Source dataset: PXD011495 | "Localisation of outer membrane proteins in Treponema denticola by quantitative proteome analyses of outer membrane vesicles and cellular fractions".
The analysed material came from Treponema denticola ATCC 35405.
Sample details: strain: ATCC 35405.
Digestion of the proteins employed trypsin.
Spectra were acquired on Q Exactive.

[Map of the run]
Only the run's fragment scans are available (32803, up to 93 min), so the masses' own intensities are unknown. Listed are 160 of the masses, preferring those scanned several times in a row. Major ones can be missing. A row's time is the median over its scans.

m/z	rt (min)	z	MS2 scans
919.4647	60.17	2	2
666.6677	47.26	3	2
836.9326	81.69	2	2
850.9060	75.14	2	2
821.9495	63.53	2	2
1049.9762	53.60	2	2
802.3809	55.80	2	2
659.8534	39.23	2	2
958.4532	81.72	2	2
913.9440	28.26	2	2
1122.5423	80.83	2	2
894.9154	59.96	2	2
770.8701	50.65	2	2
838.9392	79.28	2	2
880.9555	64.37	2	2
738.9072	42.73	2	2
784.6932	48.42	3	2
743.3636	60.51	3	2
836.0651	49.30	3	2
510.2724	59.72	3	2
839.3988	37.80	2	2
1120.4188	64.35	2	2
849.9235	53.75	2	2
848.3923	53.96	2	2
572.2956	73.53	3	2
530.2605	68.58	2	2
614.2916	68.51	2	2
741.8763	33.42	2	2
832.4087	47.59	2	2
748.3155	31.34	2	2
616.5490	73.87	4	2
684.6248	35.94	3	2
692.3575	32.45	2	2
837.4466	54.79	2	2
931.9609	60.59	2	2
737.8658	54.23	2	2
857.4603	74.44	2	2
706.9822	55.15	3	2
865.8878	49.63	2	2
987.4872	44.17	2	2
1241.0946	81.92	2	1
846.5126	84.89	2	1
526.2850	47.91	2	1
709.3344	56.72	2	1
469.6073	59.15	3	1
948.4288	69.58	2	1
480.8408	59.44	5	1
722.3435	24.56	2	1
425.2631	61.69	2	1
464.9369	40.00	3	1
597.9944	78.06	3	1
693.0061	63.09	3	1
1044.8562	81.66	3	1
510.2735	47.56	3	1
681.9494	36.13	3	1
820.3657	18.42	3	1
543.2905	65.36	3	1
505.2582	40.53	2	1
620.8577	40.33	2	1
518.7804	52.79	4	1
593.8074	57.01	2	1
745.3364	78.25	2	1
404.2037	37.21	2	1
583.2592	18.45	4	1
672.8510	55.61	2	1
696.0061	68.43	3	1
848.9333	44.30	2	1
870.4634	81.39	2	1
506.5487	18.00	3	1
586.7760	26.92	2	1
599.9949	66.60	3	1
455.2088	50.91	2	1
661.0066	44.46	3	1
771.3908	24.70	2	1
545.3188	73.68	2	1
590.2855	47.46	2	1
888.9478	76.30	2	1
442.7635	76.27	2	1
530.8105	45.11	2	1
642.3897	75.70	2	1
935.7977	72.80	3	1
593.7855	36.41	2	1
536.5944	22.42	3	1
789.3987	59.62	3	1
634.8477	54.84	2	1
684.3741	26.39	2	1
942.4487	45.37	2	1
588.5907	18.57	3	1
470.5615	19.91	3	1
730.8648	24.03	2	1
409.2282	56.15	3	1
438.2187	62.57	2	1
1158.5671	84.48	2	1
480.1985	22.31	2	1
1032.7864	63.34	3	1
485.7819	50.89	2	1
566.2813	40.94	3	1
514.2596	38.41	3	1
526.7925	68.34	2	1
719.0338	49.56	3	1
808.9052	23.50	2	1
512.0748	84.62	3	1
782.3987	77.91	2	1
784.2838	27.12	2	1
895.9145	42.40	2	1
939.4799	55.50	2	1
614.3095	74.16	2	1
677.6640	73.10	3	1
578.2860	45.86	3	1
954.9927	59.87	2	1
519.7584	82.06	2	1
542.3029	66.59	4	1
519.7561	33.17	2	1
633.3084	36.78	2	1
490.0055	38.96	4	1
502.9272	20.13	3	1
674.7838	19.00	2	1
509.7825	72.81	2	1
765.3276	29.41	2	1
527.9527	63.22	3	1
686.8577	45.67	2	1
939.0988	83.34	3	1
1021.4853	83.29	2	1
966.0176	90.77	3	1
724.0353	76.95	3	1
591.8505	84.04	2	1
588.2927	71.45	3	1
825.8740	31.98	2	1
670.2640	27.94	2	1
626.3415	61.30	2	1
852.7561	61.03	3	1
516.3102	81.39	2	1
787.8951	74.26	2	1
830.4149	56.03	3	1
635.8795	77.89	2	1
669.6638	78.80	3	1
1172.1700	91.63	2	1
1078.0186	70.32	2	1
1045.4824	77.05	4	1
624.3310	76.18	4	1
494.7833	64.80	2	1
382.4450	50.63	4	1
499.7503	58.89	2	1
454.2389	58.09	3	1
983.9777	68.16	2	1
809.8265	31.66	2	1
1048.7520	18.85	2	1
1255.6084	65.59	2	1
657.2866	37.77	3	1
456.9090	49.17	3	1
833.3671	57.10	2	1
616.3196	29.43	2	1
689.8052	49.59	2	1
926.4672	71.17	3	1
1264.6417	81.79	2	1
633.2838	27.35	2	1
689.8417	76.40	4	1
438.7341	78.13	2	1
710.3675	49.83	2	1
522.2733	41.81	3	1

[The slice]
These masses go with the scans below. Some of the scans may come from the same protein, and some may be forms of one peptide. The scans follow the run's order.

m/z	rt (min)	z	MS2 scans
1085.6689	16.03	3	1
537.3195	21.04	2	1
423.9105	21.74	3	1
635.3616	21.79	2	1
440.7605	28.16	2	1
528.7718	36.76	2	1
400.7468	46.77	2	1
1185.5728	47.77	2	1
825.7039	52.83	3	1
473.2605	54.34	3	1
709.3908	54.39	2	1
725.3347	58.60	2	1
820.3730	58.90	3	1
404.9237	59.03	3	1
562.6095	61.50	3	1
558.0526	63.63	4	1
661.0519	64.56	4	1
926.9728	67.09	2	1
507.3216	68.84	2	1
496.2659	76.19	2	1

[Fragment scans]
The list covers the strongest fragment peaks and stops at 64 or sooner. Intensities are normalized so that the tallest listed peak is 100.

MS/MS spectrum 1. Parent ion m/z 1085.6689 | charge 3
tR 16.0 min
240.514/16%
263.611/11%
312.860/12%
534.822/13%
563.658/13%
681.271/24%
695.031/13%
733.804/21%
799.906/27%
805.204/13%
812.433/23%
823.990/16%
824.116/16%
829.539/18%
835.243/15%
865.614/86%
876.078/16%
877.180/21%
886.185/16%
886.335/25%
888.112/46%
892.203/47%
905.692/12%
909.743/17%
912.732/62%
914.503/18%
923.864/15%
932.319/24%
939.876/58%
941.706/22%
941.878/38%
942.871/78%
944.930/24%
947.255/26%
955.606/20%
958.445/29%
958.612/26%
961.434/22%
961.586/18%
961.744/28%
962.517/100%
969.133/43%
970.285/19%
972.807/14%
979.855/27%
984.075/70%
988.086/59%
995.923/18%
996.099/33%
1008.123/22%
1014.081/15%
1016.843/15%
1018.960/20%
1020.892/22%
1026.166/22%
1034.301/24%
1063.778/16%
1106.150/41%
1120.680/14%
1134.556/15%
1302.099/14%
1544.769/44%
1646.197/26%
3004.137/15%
Fragment matches: nothing assigned
Possible identities: no reliable match

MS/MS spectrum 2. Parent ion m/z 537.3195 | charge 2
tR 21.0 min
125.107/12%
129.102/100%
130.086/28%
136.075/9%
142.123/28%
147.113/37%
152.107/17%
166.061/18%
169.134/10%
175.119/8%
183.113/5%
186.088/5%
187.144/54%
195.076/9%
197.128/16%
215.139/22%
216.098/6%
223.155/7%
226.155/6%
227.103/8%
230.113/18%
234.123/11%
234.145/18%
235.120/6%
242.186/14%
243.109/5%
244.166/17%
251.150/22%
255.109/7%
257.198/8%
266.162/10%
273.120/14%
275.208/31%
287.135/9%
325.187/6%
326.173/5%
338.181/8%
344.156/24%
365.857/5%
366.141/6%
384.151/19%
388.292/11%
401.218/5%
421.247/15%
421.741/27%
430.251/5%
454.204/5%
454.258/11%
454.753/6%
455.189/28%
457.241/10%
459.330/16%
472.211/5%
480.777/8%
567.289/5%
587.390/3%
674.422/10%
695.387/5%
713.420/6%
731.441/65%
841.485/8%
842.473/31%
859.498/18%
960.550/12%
Fragment matches:
* 129.10 = y1-H2O+
* 731.44 = y7+
* 187.14 = a2+
* 147.11 = y1+
* 842.47 = y8-NH3+
* 275.21 = y2+
* 130.09 = y1-NH3+
* 421.74 = y8-NH3++
* 344.16 = int. GSQA
* 215.14 = b2+
* 859.50 = y8+
* 230.11 = int. TQ
* 459.33 = y4+
* 197.13 = b2-H2O+
* 421.25 = y8-H2O++
* 273.12 = int. QGS
* 242.19 = int. LK
* 960.55 = y9+
* 388.29 = y3+
* 674.42 = y6+
* 287.14 = int. TQG
* 257.20 = y2-H2O+
* 841.49 = y8-H2O+
* 480.78 = y9++
* 255.11 = int. QGS-H2O
* 325.19 = b3-H2O+
* 216.10 = int. SQ
* 326.17 = b3-NH3+
* 430.25 = y8++
* 186.09 = int. QG
* 587.39 = y5+
Possible identities: {"LTQGSQALKK": "99%"}
Protein: Endolytic murein transglycosylase (mltG, Q73MG5)

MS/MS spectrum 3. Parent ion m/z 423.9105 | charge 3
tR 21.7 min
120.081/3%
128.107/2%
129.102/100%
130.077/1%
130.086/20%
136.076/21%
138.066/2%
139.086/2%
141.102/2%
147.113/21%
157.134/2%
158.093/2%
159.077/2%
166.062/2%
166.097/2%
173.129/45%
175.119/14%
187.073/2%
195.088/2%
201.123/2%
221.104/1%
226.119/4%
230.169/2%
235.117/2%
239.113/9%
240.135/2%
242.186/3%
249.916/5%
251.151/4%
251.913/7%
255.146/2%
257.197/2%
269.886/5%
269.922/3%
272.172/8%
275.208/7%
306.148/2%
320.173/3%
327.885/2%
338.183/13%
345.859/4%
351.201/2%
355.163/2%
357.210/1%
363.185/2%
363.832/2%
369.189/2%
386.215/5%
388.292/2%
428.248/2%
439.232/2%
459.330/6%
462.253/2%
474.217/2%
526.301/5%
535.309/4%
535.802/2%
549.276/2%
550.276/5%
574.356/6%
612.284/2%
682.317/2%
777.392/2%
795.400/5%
Fragment matches:
* 129.10 = y1-H2O+
* 173.13 = a2+
* 147.11 = y1+
* 130.09 = y1-NH3+
* 338.18 = b3+
* 275.21 = y2+
* 459.33 = y4+
* 574.36 = y5+
* 526.30 = y9-H2O++
* 535.31 = y9++
* 320.17 = b3-H2O+
* 257.20 = y2-H2O+
* 388.29 = y3+
* 428.25 = int. KDAL
* 230.17 = y4++
* 439.23 = b4+
* 474.22 = int. TEKD
* 201.12 = b2+
Possible identities: {"SLHTEKDALKK": "99%"}
Protein: Cell division protein ZapB (TDE_2153, Q73KR4)

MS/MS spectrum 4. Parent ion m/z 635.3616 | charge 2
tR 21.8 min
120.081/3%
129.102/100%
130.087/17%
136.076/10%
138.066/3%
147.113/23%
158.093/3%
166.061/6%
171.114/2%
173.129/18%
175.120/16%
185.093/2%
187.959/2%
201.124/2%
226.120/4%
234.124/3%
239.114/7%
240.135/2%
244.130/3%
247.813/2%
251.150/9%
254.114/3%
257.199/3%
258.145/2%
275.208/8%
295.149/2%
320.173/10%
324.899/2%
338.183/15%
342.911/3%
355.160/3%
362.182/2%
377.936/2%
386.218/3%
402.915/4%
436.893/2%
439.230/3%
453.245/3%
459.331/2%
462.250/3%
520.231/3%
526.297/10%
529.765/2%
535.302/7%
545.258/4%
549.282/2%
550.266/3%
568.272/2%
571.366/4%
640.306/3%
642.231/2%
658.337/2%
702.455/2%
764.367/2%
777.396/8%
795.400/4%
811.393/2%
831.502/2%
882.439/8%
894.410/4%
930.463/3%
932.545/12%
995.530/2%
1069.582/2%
Same neutral mass as scan 3, at another charge and at about the same time. The peaks in common include that scan's b2+, b3+, b4+, y1+, y2+, y4+ and y9++.
Fragment matches:
* 129.10 = y1-H2O+
* 147.11 = y1+
* 173.13 = a2+
* 130.09 = y1-NH3+
* 338.18 = b3+
* 932.55 = y8+
* 526.30 = y9-H2O++
* 320.17 = b3-H2O+
* 882.44 = b8+
* 275.21 = y2+
* 535.30 = y9++
* 439.23 = b4+
* 550.27 = b5-H2O+
* 257.20 = y2-H2O+
* 201.12 = b2+
* 995.53 = b9+
* 459.33 = y4+
* 702.46 = y6+
* 568.27 = b5+
* 831.50 = y7+
* 811.39 = b7+
* 1069.58 = y9+
Possible identities: {"SLHTEKDALKK": "99%"}
Protein: Cell division protein ZapB (TDE_2153, Q73KR4)

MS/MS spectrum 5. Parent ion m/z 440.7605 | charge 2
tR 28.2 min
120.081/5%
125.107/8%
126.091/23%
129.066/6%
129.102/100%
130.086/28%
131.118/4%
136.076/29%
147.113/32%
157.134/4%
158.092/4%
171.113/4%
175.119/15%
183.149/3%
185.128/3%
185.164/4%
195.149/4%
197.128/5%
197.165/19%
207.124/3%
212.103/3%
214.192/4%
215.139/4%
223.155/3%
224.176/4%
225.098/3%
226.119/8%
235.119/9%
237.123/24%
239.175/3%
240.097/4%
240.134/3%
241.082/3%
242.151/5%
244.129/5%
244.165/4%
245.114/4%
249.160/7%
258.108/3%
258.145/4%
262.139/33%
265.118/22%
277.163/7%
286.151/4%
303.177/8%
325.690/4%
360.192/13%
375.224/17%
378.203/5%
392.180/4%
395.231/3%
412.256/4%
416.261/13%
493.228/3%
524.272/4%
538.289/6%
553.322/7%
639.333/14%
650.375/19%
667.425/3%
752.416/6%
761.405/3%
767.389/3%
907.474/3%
Fragment matches:
* 129.10 = y1-H2O+
* 262.14 = y2+
* 147.11 = y1+
* 136.08 = imm(Y)
* 130.09 = y1-NH3+
* 375.22 = y3+
* 639.33 = y5+
* 360.19 = int. ITY-H2O
* 538.29 = y4+
* 752.42 = y6+
* 244.13 = y2-H2O+
* 378.20 = int. ITY
* 245.11 = y2-NH3+
* 214.19 = a2+
* 392.18 = int. YID
* 224.18 = b2-H2O+
* 493.23 = int. TYID
Possible identities: {"KITYIDK": "99%"}
Protein: Uncharacterized protein TP-0789 domain-containing protein (TDE_2703, Q73J73)

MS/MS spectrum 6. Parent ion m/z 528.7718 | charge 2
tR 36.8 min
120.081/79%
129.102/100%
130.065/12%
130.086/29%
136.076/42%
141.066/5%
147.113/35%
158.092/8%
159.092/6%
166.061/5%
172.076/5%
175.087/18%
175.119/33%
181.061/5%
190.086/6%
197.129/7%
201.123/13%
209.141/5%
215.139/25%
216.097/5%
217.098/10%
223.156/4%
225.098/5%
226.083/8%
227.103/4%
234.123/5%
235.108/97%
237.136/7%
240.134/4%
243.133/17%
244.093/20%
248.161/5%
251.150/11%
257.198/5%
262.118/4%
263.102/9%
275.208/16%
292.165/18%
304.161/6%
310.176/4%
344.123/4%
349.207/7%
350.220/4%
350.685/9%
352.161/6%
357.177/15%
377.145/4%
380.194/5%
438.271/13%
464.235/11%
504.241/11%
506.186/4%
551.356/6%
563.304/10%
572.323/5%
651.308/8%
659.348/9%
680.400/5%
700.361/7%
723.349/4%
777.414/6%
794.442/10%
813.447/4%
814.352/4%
Fragment matches:
* 129.10 = y1-H2O+
* 235.11 = a2+
* 120.08 = imm(F)
* 136.08 = imm(Y)
* 147.11 = y1+
* 130.09 = y1-NH3+
* 215.14 = int. EI-CO
* 244.09 = int. NE
* 292.17 = int. YK
* 243.13 = int. EI
* 275.21 = y2+
* 357.18 = int. NEI
* 438.27 = y3+
* 504.24 = int. FNEI
* 794.44 = y6+
* 263.10 = b2+
* 226.08 = int. NE-H2O
* 551.36 = y4+
* 777.41 = y6-NH3+
* 216.10 = int. NE-CO
* 257.20 = y2-H2O+
* 680.40 = y5+
* 234.12 = int. FN-CO
* 377.15 = b3+
* 506.19 = b4+
* 262.12 = int. FN
Possible identities: {"DFNEIYKK": "99%"}
Protein: Endolytic murein transglycosylase (mltG, Q73MG5)

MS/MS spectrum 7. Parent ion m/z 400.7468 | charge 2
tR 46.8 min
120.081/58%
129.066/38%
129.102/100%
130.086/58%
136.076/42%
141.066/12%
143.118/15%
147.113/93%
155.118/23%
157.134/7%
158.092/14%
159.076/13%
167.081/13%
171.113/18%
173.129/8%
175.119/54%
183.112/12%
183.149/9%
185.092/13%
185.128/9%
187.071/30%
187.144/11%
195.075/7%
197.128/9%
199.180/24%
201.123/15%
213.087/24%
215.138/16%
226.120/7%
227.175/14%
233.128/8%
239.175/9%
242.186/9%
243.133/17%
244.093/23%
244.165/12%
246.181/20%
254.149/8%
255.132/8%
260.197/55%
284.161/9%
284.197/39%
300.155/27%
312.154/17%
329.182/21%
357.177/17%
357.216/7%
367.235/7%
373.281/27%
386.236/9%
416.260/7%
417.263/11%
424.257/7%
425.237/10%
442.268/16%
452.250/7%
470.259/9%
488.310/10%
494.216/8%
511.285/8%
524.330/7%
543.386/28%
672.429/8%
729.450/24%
Fragment matches:
* 129.10 = y1-H2O+
* 147.11 = y1+
* 130.09 = y1-NH3+
* 260.20 = y2+
* 284.20 = int. GLL
* 129.07 = b2+
* 543.39 = y5+
* 300.16 = int. EGL
* 373.28 = y3+
* 729.45 = y7+
* 244.09 = int. GEG
* 357.18 = int. GEGL
* 242.19 = y2-H2O+
* 672.43 = y6+
Possible identities: {"AGEGLLLK": "95%"}
Protein: Endolytic murein transglycosylase (mltG, Q73MG5)

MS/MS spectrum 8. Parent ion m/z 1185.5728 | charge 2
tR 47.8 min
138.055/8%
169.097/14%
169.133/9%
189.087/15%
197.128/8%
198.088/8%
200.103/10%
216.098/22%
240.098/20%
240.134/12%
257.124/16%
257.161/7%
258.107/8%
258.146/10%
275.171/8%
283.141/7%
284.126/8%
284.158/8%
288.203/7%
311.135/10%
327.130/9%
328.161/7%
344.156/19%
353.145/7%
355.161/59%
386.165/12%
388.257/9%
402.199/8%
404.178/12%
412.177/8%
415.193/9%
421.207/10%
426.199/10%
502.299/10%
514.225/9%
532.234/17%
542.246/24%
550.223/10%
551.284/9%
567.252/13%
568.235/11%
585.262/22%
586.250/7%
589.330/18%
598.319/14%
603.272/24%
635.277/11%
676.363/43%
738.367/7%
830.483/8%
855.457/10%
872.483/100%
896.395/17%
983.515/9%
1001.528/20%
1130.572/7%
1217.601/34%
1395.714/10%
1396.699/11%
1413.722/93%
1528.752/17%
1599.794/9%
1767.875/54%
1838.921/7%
Fragment matches:
* 872.48 = y8+
* 1413.72 = y13+
* 355.16 = int. PAAD
* 1767.88 = y17+
* 676.36 = y6+
* 1217.60 = y11+
* 542.25 = int. PVSEE
* 603.27 = b6+
* 216.10 = int. SQ
* 585.26 = b6-H2O+
* 1001.53 = y9+
* 344.16 = int. SQQ
* 589.33 = y5+
* 532.23 = b5+
* 1528.75 = y14+
* 257.12 = int. QQ
* 189.09 = b2+
* 598.32 = int. PVSSNL
* 169.10 = int. AP
* 404.18 = b4+
* 386.17 = b4-H2O+
* 240.13 = int. APA
* 1396.70 = y13-NH3+
* 258.15 = y2-NH3+
* 855.46 = y8-NH3+
* 502.30 = y4+
* 200.10 = int. QA
* 1395.71 = y13-H2O+
* 415.19 = int. SQQA
* 551.28 = int. PAADPV
* 169.13 = int. PV-CO
* 983.52 = y9-H2O+
* 1599.79 = y15+
* 514.23 = b5-H2O+
* 388.26 = y3+
* 198.09 = int. SQ-H2O
* 402.20 = int. SSNL
* 284.13 = int. ADP
* 258.11 = b3-H2O+
* 284.16 = int. PVS
* 275.17 = y2+
* 197.13 = int. PV
* 1130.57 = y10+
* 586.25 = b6-NH3+
* 1838.92 = y18+
* 328.16 = int. QQA
* 257.16 = y2-H2O+
Possible identities: {"TSSQQAPAADPVSEEPVSSNLQK": "99%"}
Protein: Cell division protein ZapB (TDE_2153, Q73KR4)

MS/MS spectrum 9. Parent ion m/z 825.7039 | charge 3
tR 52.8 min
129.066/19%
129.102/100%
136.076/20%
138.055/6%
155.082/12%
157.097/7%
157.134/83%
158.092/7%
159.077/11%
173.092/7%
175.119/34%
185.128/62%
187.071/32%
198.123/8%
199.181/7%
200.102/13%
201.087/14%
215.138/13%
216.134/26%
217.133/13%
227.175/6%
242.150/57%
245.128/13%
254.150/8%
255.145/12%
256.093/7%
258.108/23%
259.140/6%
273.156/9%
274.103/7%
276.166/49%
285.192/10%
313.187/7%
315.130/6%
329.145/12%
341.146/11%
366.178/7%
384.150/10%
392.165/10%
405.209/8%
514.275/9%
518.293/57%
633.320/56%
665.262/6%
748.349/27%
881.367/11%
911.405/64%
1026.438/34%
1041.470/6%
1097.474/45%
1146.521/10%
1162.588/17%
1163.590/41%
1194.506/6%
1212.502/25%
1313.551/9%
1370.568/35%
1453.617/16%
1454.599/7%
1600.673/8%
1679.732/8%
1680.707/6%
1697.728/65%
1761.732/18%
Fragment matches:
* 157.13 = a2+
* 1697.73 = y15-CH4SO+
* 911.41 = y7+
* 185.13 = b2+
* 518.29 = y4+
* 242.15 = b3+
* 633.32 = y5+
* 276.17 = y2+
* 1097.47 = y9+
* 1370.57 = y12+
* 1026.44 = y8+
* 175.12 = y1+
* 187.07 = int. EG
* 748.35 = y6+
* 216.13 = int. SK
* 1212.50 = y10+
* 258.11 = int. GAE
* 136.08 = imm(Y)
* 129.07 = int. AG
* 1761.73 = y15+
* 201.09 = int. AE
* 200.10 = int. AGA
* 217.13 = int. PF-CO
* 245.13 = int. PF
* 255.15 = int. GSK-H2O
* 329.15 = int. AGAE
* 159.08 = int. GT
* 881.37 = y15++
* 285.19 = a4+
* 392.17 = int. PFM(ox)
* 273.16 = int. GSK
* 1313.55 = y11+
* 405.21 = y3+
* 198.12 = int. SK-H2O
* 1600.67 = y14-CH4SO+
* 158.09 = y1-NH3+
* 256.09 = int. EGS-H2O
* 274.10 = int. EGS
* 173.09 = int. AE-CO
* 313.19 = b4+
* 259.14 = y2-NH3+
* 665.26 = int. PFM(ox)GTD
* 315.13 = int. GAEG
Possible identities: {"IAGAEGSKPFM(ox)GTDADYDDLETR": "99%"}
Protein: Uncharacterized protein TP-0789 domain-containing protein (TDE_2703, Q73J73)

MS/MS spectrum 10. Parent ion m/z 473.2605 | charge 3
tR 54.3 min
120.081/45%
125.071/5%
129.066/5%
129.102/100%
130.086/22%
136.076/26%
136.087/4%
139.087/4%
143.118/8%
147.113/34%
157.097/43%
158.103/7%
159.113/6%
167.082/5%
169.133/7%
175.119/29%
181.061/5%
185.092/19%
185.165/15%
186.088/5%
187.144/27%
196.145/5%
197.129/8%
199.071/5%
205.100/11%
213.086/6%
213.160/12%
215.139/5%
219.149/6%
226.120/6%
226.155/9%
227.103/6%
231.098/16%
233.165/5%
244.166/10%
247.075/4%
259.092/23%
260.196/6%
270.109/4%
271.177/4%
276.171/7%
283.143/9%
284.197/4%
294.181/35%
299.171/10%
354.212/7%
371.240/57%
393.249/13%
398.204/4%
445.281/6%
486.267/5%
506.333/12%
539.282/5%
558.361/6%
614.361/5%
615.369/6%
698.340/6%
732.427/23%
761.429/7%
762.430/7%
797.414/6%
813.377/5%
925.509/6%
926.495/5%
Fragment matches:
* 129.10 = y1-H2O+
* 120.08 = imm(F)
* 294.18 = y2+
* 147.11 = y1+
* 130.09 = y1-NH3+
* 185.09 = a2+
* 393.25 = y3+
* 506.33 = y4+
* 299.17 = int. GAAV
* 197.13 = y3++
* 276.17 = y2-H2O+
* 213.09 = b2+
* 813.38 = b9+
* 398.20 = int. PGDK
* 284.20 = int. AVI
* 270.11 = b3+
Possible identities: {"DPGDKTGAAVIVFK": "99%"}
Protein: Uncharacterized protein TP-0789 domain-containing protein (TDE_2703, Q73J73)

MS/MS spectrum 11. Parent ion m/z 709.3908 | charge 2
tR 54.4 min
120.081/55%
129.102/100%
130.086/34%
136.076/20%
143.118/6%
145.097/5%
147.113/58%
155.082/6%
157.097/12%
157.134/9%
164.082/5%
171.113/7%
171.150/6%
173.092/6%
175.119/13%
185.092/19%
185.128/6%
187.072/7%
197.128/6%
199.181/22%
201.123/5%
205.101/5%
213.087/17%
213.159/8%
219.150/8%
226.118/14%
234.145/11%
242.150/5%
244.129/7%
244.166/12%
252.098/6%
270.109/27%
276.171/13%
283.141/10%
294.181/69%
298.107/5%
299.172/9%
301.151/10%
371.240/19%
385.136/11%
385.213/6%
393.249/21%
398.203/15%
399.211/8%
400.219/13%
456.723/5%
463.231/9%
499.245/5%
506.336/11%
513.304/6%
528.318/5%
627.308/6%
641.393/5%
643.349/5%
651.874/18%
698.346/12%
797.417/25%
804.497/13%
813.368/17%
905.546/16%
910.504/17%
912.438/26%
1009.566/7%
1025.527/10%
Same neutral mass as scan 10, in a different charge state and at about the same time. The peaks in common include that scan's b2+, b3+, b9+, y1+, y2+, y3+ and y4+.
Fragment matches:
* 129.10 = y1-H2O+
* 294.18 = y2+
* 147.11 = y1+
* 120.08 = imm(F)
* 130.09 = y1-NH3+
* 270.11 = b3+
* 912.44 = b10+
* 393.25 = y3+
* 185.09 = a2+
* 651.87 = y13++
* 813.37 = b9+
* 213.09 = b2+
* 905.55 = y9+
* 398.20 = int. PGDK
* 804.50 = y8+
* 276.17 = y2-H2O+
* 385.14 = b4+
* 506.34 = y4+
* 301.15 = int. GDK
* 1025.53 = b11+
* 299.17 = int. GAAV
* 213.16 = int. VI
* 171.11 = int. AV
* 244.13 = int. DK
* 252.10 = b3-H2O+
* 155.08 = int. PG
* 143.12 = int. AV-CO
* 456.72 = b10++
* 242.15 = int. AAV
Possible identities: {"DPGDKTGAAVIVFK": "99%"}
Protein: Uncharacterized protein TP-0789 domain-containing protein (TDE_2703, Q73J73)

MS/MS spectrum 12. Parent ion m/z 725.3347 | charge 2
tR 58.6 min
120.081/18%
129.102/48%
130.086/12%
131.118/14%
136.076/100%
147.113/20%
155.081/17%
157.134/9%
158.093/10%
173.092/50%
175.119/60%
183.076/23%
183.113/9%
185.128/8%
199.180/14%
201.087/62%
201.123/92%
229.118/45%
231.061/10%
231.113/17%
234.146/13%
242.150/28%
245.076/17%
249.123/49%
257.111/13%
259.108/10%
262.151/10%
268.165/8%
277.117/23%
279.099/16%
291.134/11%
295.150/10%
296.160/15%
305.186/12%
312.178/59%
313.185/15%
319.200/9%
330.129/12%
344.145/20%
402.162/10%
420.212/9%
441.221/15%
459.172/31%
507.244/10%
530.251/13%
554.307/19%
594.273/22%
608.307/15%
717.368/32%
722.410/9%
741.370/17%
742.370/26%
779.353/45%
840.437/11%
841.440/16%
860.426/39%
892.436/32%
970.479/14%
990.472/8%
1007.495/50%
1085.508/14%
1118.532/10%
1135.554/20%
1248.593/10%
Fragment matches:
* 201.12 = a2+
* 129.10 = y1-H2O+
* 779.35 = y8+
* 229.12 = b2+
* 892.44 = y9+
* 459.17 = b4+
* 594.27 = y6+
* 344.15 = b3+
* 147.11 = y1+
* 234.15 = y2+
* 305.19 = y3+
* 130.09 = y1-NH3+
* 330.13 = int. DDV
* 507.24 = y5+
* 420.21 = y4+
Possible identities: {"DLDDVLGQSSDASK": "90%"}
Protein: Cell division protein ZapB (TDE_2153, Q73KR4)

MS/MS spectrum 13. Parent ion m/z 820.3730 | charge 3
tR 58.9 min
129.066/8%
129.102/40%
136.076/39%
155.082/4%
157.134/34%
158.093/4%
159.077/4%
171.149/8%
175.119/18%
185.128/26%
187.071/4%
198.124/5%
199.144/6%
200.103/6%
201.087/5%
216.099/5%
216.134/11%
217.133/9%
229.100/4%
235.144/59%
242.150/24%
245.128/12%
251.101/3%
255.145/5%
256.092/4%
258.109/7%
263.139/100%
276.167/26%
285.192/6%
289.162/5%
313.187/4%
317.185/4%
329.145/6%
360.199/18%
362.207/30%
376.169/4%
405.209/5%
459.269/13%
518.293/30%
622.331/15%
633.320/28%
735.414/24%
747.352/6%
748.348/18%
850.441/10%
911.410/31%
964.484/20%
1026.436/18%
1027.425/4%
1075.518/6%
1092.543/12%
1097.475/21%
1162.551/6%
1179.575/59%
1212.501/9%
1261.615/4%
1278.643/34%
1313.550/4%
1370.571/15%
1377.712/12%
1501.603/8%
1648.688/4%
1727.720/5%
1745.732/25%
Relative to scan 9, the neutral mass is about 15.99 Da lighter. The peaks in common include scan 9's y5+, y6+, y7+, y8+, y9+, y10+, y11+ and y12+. Moved by the same mass: scan 9's y15+ to 1745.73.
Fragment matches:
* 136.08 = imm(Y)
* 157.13 = a2+
* 911.41 = y7+
* 518.29 = y4+
* 633.32 = y5+
* 276.17 = y2+
* 185.13 = b2+
* 1745.73 = y15+
* 242.15 = b3+
* 1097.48 = y9+
* 1026.44 = y8+
* 748.35 = y6+
* 175.12 = y1+
* 1370.57 = y12+
* 1212.50 = y10+
* 1501.60 = y13+
* 258.11 = int. GAE
* 285.19 = a4+
* 200.10 = int. AGA
* 329.15 = int. AGAE
* 405.21 = y3+
* 1727.72 = y15-H2O+
* 376.17 = int. PFM
* 1313.55 = y11+
* 313.19 = b4+
* 1648.69 = y14+
* 158.09 = y1-NH3+
Possible identities: {"IAGAEGSKPFMGTDADYDDLETR": "99%"}
Protein: Uncharacterized protein TP-0789 domain-containing protein (TDE_2703, Q73J73)
Probable second peptide in the scan: VYVVSQNDLYVANR [z=2] - b2+ 263.14, y2+ 289.16, y3+ 360.20, b3+ 362.21, y4+ 459.27, y5+ 622.33, y6+ 735.41, y7+ 850.44, y8+ 964.48, y9+ 1092.54, y10+ 1179.58, y11+ 1278.64, y12+ 1377.71

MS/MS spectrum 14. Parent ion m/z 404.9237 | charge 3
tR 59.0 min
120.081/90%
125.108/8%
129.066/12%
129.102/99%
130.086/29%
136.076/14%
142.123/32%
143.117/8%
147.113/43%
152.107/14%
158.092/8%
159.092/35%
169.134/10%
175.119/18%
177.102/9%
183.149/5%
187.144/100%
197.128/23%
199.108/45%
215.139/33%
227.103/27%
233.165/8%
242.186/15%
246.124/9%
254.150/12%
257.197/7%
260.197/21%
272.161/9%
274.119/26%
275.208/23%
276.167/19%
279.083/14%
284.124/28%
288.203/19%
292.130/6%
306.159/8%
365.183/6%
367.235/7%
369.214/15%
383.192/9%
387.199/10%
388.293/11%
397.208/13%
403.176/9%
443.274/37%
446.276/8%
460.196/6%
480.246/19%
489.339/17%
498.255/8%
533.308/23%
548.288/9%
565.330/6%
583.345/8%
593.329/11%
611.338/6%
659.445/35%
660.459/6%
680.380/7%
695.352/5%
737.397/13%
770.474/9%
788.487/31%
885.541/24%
Fragment matches:
* 187.14 = a2+
* 129.10 = y1-H2O+
* 147.11 = y1+
* 443.27 = y8++
* 659.45 = y6+
* 215.14 = b2+
* 788.49 = y7+
* 130.09 = y1-NH3+
* 284.12 = int. PEG
* 885.54 = y8+
* 197.13 = b2-H2O+
* 275.21 = y2+
* 489.34 = y4+
* 397.21 = int. IPEG
* 254.15 = int. GLT-H2O
* 593.33 = b6-H2O+
* 388.29 = y3+
* 770.47 = y7-H2O+
* 272.16 = int. GLT
* 583.35 = a6+
* 498.26 = int. PEGLT
* 257.20 = y2-H2O+
* 611.34 = b6+
Possible identities: {"LTIPEGLTLKK": "99%"}
Protein: Endolytic murein transglycosylase (mltG, Q73MG5)

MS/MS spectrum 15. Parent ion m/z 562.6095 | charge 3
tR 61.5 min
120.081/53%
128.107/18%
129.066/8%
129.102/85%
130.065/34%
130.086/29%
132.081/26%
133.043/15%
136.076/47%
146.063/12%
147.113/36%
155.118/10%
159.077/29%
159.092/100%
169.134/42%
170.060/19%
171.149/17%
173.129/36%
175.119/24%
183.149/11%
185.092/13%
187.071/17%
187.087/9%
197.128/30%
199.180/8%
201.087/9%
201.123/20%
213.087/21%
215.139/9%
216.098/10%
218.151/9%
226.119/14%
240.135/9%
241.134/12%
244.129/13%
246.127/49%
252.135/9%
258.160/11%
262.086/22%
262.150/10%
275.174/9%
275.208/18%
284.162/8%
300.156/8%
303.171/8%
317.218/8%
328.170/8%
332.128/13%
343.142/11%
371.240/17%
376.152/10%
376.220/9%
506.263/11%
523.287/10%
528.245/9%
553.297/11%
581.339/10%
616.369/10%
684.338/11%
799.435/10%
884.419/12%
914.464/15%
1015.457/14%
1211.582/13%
Fragment matches:
* 129.10 = y1-H2O+
* 136.08 = imm(Y)
* 173.13 = a2+
* 147.11 = y1+
* 130.09 = y1-NH3+
* 201.12 = b2+
* 275.21 = y2+
* 133.04 = imm(C(cam))
* 1015.46 = y8+
* 332.13 = int. MAE
* 1211.58 = y10+
* 884.42 = y7+
* 553.30 = y4+
* 684.34 = y5+
* 343.14 = b3-H2O+
* 528.25 = int. PVMAE
* 328.17 = int. PVM
Possible identities: {"VTC(cam)IPVMAEMYDKK as its M+1 isotope": "99%"}
Protein: Uncharacterized protein TP-0789 domain-containing protein (TDE_2703, Q73J73)

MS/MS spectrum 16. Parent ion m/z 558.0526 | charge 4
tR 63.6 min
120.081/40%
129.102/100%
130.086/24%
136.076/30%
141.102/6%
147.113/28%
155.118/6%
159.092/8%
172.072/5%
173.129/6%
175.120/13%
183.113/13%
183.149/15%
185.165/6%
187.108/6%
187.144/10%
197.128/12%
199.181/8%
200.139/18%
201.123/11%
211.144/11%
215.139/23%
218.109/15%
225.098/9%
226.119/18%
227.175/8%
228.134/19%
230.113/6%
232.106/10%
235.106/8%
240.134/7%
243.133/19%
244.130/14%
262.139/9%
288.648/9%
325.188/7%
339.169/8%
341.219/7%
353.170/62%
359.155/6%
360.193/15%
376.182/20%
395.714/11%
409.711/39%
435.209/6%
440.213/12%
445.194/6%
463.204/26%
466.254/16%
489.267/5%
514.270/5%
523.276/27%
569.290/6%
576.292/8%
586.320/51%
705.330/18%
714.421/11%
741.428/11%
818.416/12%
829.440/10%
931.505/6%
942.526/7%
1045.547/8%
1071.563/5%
Fragment matches:
* 129.10 = y1-H2O+
* 353.17 = b6++
* 586.32 = y5+
* 409.71 = b7++
* 147.11 = y1+
* 523.28 = b9++
* 463.20 = b4+
* 130.09 = y1-NH3+
* 215.14 = int. LE-CO
* 376.18 = y3+
* 243.13 = int. LE
* 228.13 = int. LN
* 200.14 = int. LN-CO
* 705.33 = b6+
* 466.25 = b8++
* 183.15 = int. PI-CO
* 244.13 = y2-H2O+
* 818.42 = b7+
* 440.21 = int. PIND
* 211.14 = int. PI
* 714.42 = y6+
* 829.44 = y7+
* 232.11 = b4++
* 262.14 = y2+
* 288.65 = b5++
* 225.10 = b2+
* 576.29 = b5+
* 199.18 = int. IL-CO
* 1045.55 = b9+
* 227.18 = int. IL
* 942.53 = y8+
* 341.22 = int. ILN
* 325.19 = int. PIN
* 931.51 = b8+
* 435.21 = a4+
* 569.29 = y5-NH3+
* 359.16 = y3-NH3+
* 445.19 = b4-H2O+
* 514.27 = b9-H2O++
* 1071.56 = y9+
* 489.27 = y4+
Possible identities: {"HSTHLEILNIEIDKPINDK": "99%"}
Protein: Uncharacterized protein TP-0789 domain-containing protein (TDE_2703, Q73J73)

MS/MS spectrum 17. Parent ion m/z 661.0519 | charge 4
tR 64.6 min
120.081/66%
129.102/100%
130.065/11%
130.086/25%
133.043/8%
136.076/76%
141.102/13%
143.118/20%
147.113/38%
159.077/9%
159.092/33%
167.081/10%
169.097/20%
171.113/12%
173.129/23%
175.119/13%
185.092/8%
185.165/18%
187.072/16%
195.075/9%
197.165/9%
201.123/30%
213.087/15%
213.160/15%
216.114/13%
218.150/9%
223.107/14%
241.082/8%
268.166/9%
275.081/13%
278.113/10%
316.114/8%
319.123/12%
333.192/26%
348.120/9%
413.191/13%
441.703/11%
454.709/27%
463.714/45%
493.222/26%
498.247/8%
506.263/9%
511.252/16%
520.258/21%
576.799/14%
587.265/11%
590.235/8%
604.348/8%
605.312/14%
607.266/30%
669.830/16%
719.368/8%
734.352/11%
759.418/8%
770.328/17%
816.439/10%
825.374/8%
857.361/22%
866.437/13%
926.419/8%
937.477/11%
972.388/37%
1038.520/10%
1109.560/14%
Fragment matches:
* 129.10 = y1-H2O+
* 136.08 = imm(Y)
* 463.71 = b8++
* 147.11 = y1+
* 972.39 = y7+
* 159.09 = imm(W)
* 607.27 = y4+
* 201.12 = int. TV
* 454.71 = b8-H2O++
* 493.22 = y3+
* 333.19 = y2+
* 130.09 = y1-NH3+
* 173.13 = int. TV-CO
* 857.36 = y6+
* 520.26 = b9++
* 143.12 = int. LG-CO
* 770.33 = y5+
* 187.07 = int. GE
* 669.83 = b12++
* 511.25 = b9-H2O++
* 576.80 = b10++
* 605.31 = b11++
* 275.08 = int. NC(cam)
* 413.19 = b7++
* 171.11 = int. LG
* 734.35 = b13++
* 587.27 = b5+
* 278.11 = int. YN
* 159.08 = int. GE-CO
* 133.04 = imm(C(cam))
* 926.42 = b8+
* 316.11 = int. GEE
* 590.24 = y4-NH3+
* 825.37 = b7+
Possible identities: {"KIDDDTHTLLGEETVDSYNC(cam)WK as its M+2 isotope": "90%"}
Protein: Uncharacterized protein TP-0789 domain-containing protein (TDE_2703, Q73J73)

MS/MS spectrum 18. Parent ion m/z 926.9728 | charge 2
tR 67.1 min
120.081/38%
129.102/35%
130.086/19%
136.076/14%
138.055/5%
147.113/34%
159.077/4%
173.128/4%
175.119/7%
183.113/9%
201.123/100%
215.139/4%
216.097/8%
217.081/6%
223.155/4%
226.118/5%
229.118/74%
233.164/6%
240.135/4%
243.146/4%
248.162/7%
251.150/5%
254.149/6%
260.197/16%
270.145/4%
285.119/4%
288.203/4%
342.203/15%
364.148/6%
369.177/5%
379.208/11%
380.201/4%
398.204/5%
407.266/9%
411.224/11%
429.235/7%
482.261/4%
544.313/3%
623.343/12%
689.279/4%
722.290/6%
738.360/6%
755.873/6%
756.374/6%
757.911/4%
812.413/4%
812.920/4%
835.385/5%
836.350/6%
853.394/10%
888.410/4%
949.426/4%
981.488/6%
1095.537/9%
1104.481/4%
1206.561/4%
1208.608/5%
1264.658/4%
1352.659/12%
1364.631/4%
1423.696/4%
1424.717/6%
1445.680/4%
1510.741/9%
Fragment matches:
* 201.12 = a2+
* 229.12 = b2+
* 120.08 = imm(F)
* 129.10 = y1-H2O+
* 147.11 = y1+
* 130.09 = y1-NH3+
* 260.20 = y2+
* 342.20 = b3+
* 623.34 = y5+
* 1352.66 = y12+
* 411.22 = b4-H2O+
* 853.39 = y7+
* 1510.74 = y14+
* 1095.54 = y9+
* 407.27 = y3+
* 216.10 = int. SAG
* 429.24 = b4+
* 738.36 = y6+
* 364.15 = int. SEF
* 756.37 = y14++ isotope
* 755.87 = y14++
* 981.49 = y8+
* 217.08 = int. SE
* 835.39 = y7-H2O+
* 1208.61 = y10+
* 482.26 = b5-H2O+
* 159.08 = int. SA
* 812.92 = y15++ isotope
* 1445.68 = b14+
* 1423.70 = y13+
* 243.15 = int. NK
* 812.41 = y15++
Possible identities: {"DILSAGSLNKDDSEFIK as its M+1 isotope": "99%"}
Protein: tRNA modification GTPase MnmE (mnmE, Q73KN7)

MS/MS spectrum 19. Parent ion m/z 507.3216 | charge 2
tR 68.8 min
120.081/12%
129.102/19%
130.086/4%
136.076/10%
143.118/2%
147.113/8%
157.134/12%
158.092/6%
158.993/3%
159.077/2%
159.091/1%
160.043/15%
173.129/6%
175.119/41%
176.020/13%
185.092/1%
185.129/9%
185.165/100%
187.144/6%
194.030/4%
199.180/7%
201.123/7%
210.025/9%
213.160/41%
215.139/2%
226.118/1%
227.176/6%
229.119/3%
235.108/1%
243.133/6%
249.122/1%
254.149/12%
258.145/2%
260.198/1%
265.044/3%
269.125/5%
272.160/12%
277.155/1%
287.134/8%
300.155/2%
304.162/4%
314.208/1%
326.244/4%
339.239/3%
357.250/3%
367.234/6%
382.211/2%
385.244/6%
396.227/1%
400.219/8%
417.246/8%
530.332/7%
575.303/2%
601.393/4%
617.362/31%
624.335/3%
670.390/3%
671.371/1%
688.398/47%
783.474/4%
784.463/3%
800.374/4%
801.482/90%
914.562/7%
Fragment matches:
* 185.17 = a2+
* 801.48 = y7+
* 688.40 = y6+
* 213.16 = b2+
* 175.12 = y1+
* 617.36 = y5+
* 254.15 = int. LAS-H2O
* 272.16 = int. LAS
* 157.13 = int. LA-CO
* 185.13 = int. LA
* 417.25 = y3+
* 287.13 = y2-NH3+
* 400.22 = y3-NH3+
* 201.12 = int. SI
* 914.56 = y8+
* 199.18 = int. IL-CO
* 530.33 = y4+
* 385.24 = int. ILAS
* 173.13 = int. SI-CO
* 227.18 = int. IL
* 158.09 = y1-NH3+
* 243.13 = int. IE
* 783.47 = y7-H2O+
* 326.24 = b3+
* 304.16 = y2+
* 670.39 = y6-H2O+
* 784.46 = y7-NH3+
* 215.14 = int. IE-CO
* 159.08 = int. AS
* 671.37 = y6-NH3+
* 314.21 = int. SII
Possible identities: {"VILASIIER": "99%"}
Protein: Endolytic murein transglycosylase (mltG, Q73MG5)

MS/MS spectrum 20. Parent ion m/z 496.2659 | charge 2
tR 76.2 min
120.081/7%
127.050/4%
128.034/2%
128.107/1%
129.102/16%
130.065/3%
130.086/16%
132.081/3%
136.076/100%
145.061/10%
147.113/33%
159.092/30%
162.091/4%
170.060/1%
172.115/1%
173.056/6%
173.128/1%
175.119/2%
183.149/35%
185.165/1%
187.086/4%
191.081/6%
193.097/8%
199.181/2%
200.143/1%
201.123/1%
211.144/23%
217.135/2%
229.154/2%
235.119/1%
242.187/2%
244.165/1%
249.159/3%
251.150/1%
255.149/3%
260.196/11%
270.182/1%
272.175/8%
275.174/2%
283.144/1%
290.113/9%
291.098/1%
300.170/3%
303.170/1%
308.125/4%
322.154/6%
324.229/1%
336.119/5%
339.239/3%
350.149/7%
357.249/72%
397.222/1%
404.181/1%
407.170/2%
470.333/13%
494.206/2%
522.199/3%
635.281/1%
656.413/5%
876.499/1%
Fragment matches:
* 136.08 = imm(Y)
* 357.25 = y3+
* 183.15 = int. IP-CO
* 147.11 = y1+
* 159.09 = imm(W)
* 211.14 = int. IP
* 130.09 = y1-NH3+
* 129.10 = y1-H2O+
* 470.33 = y4+
* 260.20 = y2+
* 145.06 = a2+
* 272.18 = int. WI-CO
* 350.15 = int. YW
* 173.06 = b2+
* 322.15 = int. YW-CO
* 336.12 = b3+
* 656.41 = y5+
* 308.13 = a3+
* 300.17 = int. WI
* 522.20 = b4+
* 339.24 = y3-H2O+
* 407.17 = int. GYW
* 494.21 = a4+
* 242.19 = y2-H2O+
* 876.50 = y7+
* 324.23 = int. IPI
* 635.28 = b5+
* 397.22 = int. WIP
Possible identities: {"N(deam)GYWIPIK": "99%"}
Protein: Uncharacterized protein TP-0789 domain-containing protein (TDE_2703, Q73J73)

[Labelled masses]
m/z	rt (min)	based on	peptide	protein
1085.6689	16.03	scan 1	not assigned	-
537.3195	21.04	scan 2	LTQGSQALKK	mltG
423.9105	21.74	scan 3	SLHTEKDALKK	Cell division protein ZapB (Q73KR4)
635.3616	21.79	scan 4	SLHTEKDALKK	Cell division protein ZapB (Q73KR4)
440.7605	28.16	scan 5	KITYIDK	Uncharacterized protein TP-0789 domain-containing protein (Q73J73)
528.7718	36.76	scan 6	DFNEIYKK	mltG
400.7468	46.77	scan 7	AGEGLLLK	mltG
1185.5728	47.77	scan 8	TSSQQAPAADPVSEEPVSSNLQK	Cell division protein ZapB (Q73KR4)
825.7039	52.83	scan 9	IAGAEGSKPFM(ox)GTDADYDDLETR	Uncharacterized protein TP-0789 domain-containing protein (Q73J73)
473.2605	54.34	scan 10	DPGDKTGAAVIVFK	Uncharacterized protein TP-0789 domain-containing protein (Q73J73)
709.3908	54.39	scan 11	DPGDKTGAAVIVFK	Uncharacterized protein TP-0789 domain-containing protein (Q73J73)
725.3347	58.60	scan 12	DLDDVLGQSSDASK	Cell division protein ZapB (Q73KR4)
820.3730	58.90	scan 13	IAGAEGSKPFMGTDADYDDLETR	Uncharacterized protein TP-0789 domain-containing protein (Q73J73)
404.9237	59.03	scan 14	LTIPEGLTLKK	mltG
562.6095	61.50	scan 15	VTC(cam)IPVMAEMYDKK as its M+1 isotope	Uncharacterized protein TP-0789 domain-containing protein (Q73J73)
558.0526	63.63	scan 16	HSTHLEILNIEIDKPINDK	Uncharacterized protein TP-0789 domain-containing protein (Q73J73)
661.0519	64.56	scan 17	KIDDDTHTLLGEETVDSYNC(cam)WK as its M+2 isotope	Uncharacterized protein TP-0789 domain-containing protein (Q73J73)
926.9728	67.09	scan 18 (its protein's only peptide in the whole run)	DILSAGSLNKDDSEFIK as its M+1 isotope	mnmE (rests on one peptide)
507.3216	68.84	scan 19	VILASIIER	mltG
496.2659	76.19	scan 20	N(deam)GYWIPIK	Uncharacterized protein TP-0789 domain-containing protein (Q73J73)

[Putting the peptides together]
- Scans 2, 6, 7, 14 and 19: 5 peptides of Endolytic murein transglycosylase (mltG, Q73MG5). These scans cover residues 100-120, 197-213 and 328-335 of its 340 residues.
- Scans 3, 4, 8 and 12: 3 peptides of Cell division protein ZapB (TDE_2153, Q73KR4). These scans cover residues 23-33 and 113-149 of its 154 residues.
- Scans 5, 9, 10, 11, 13, 15, 16, 17 and 20: 7 peptides of Uncharacterized protein TP-0789 domain-containing protein (TDE_2703, Q73J73). These scans cover residues 70-83, 118-162, 178-198, 214-221 and 231-249 of its 261 residues.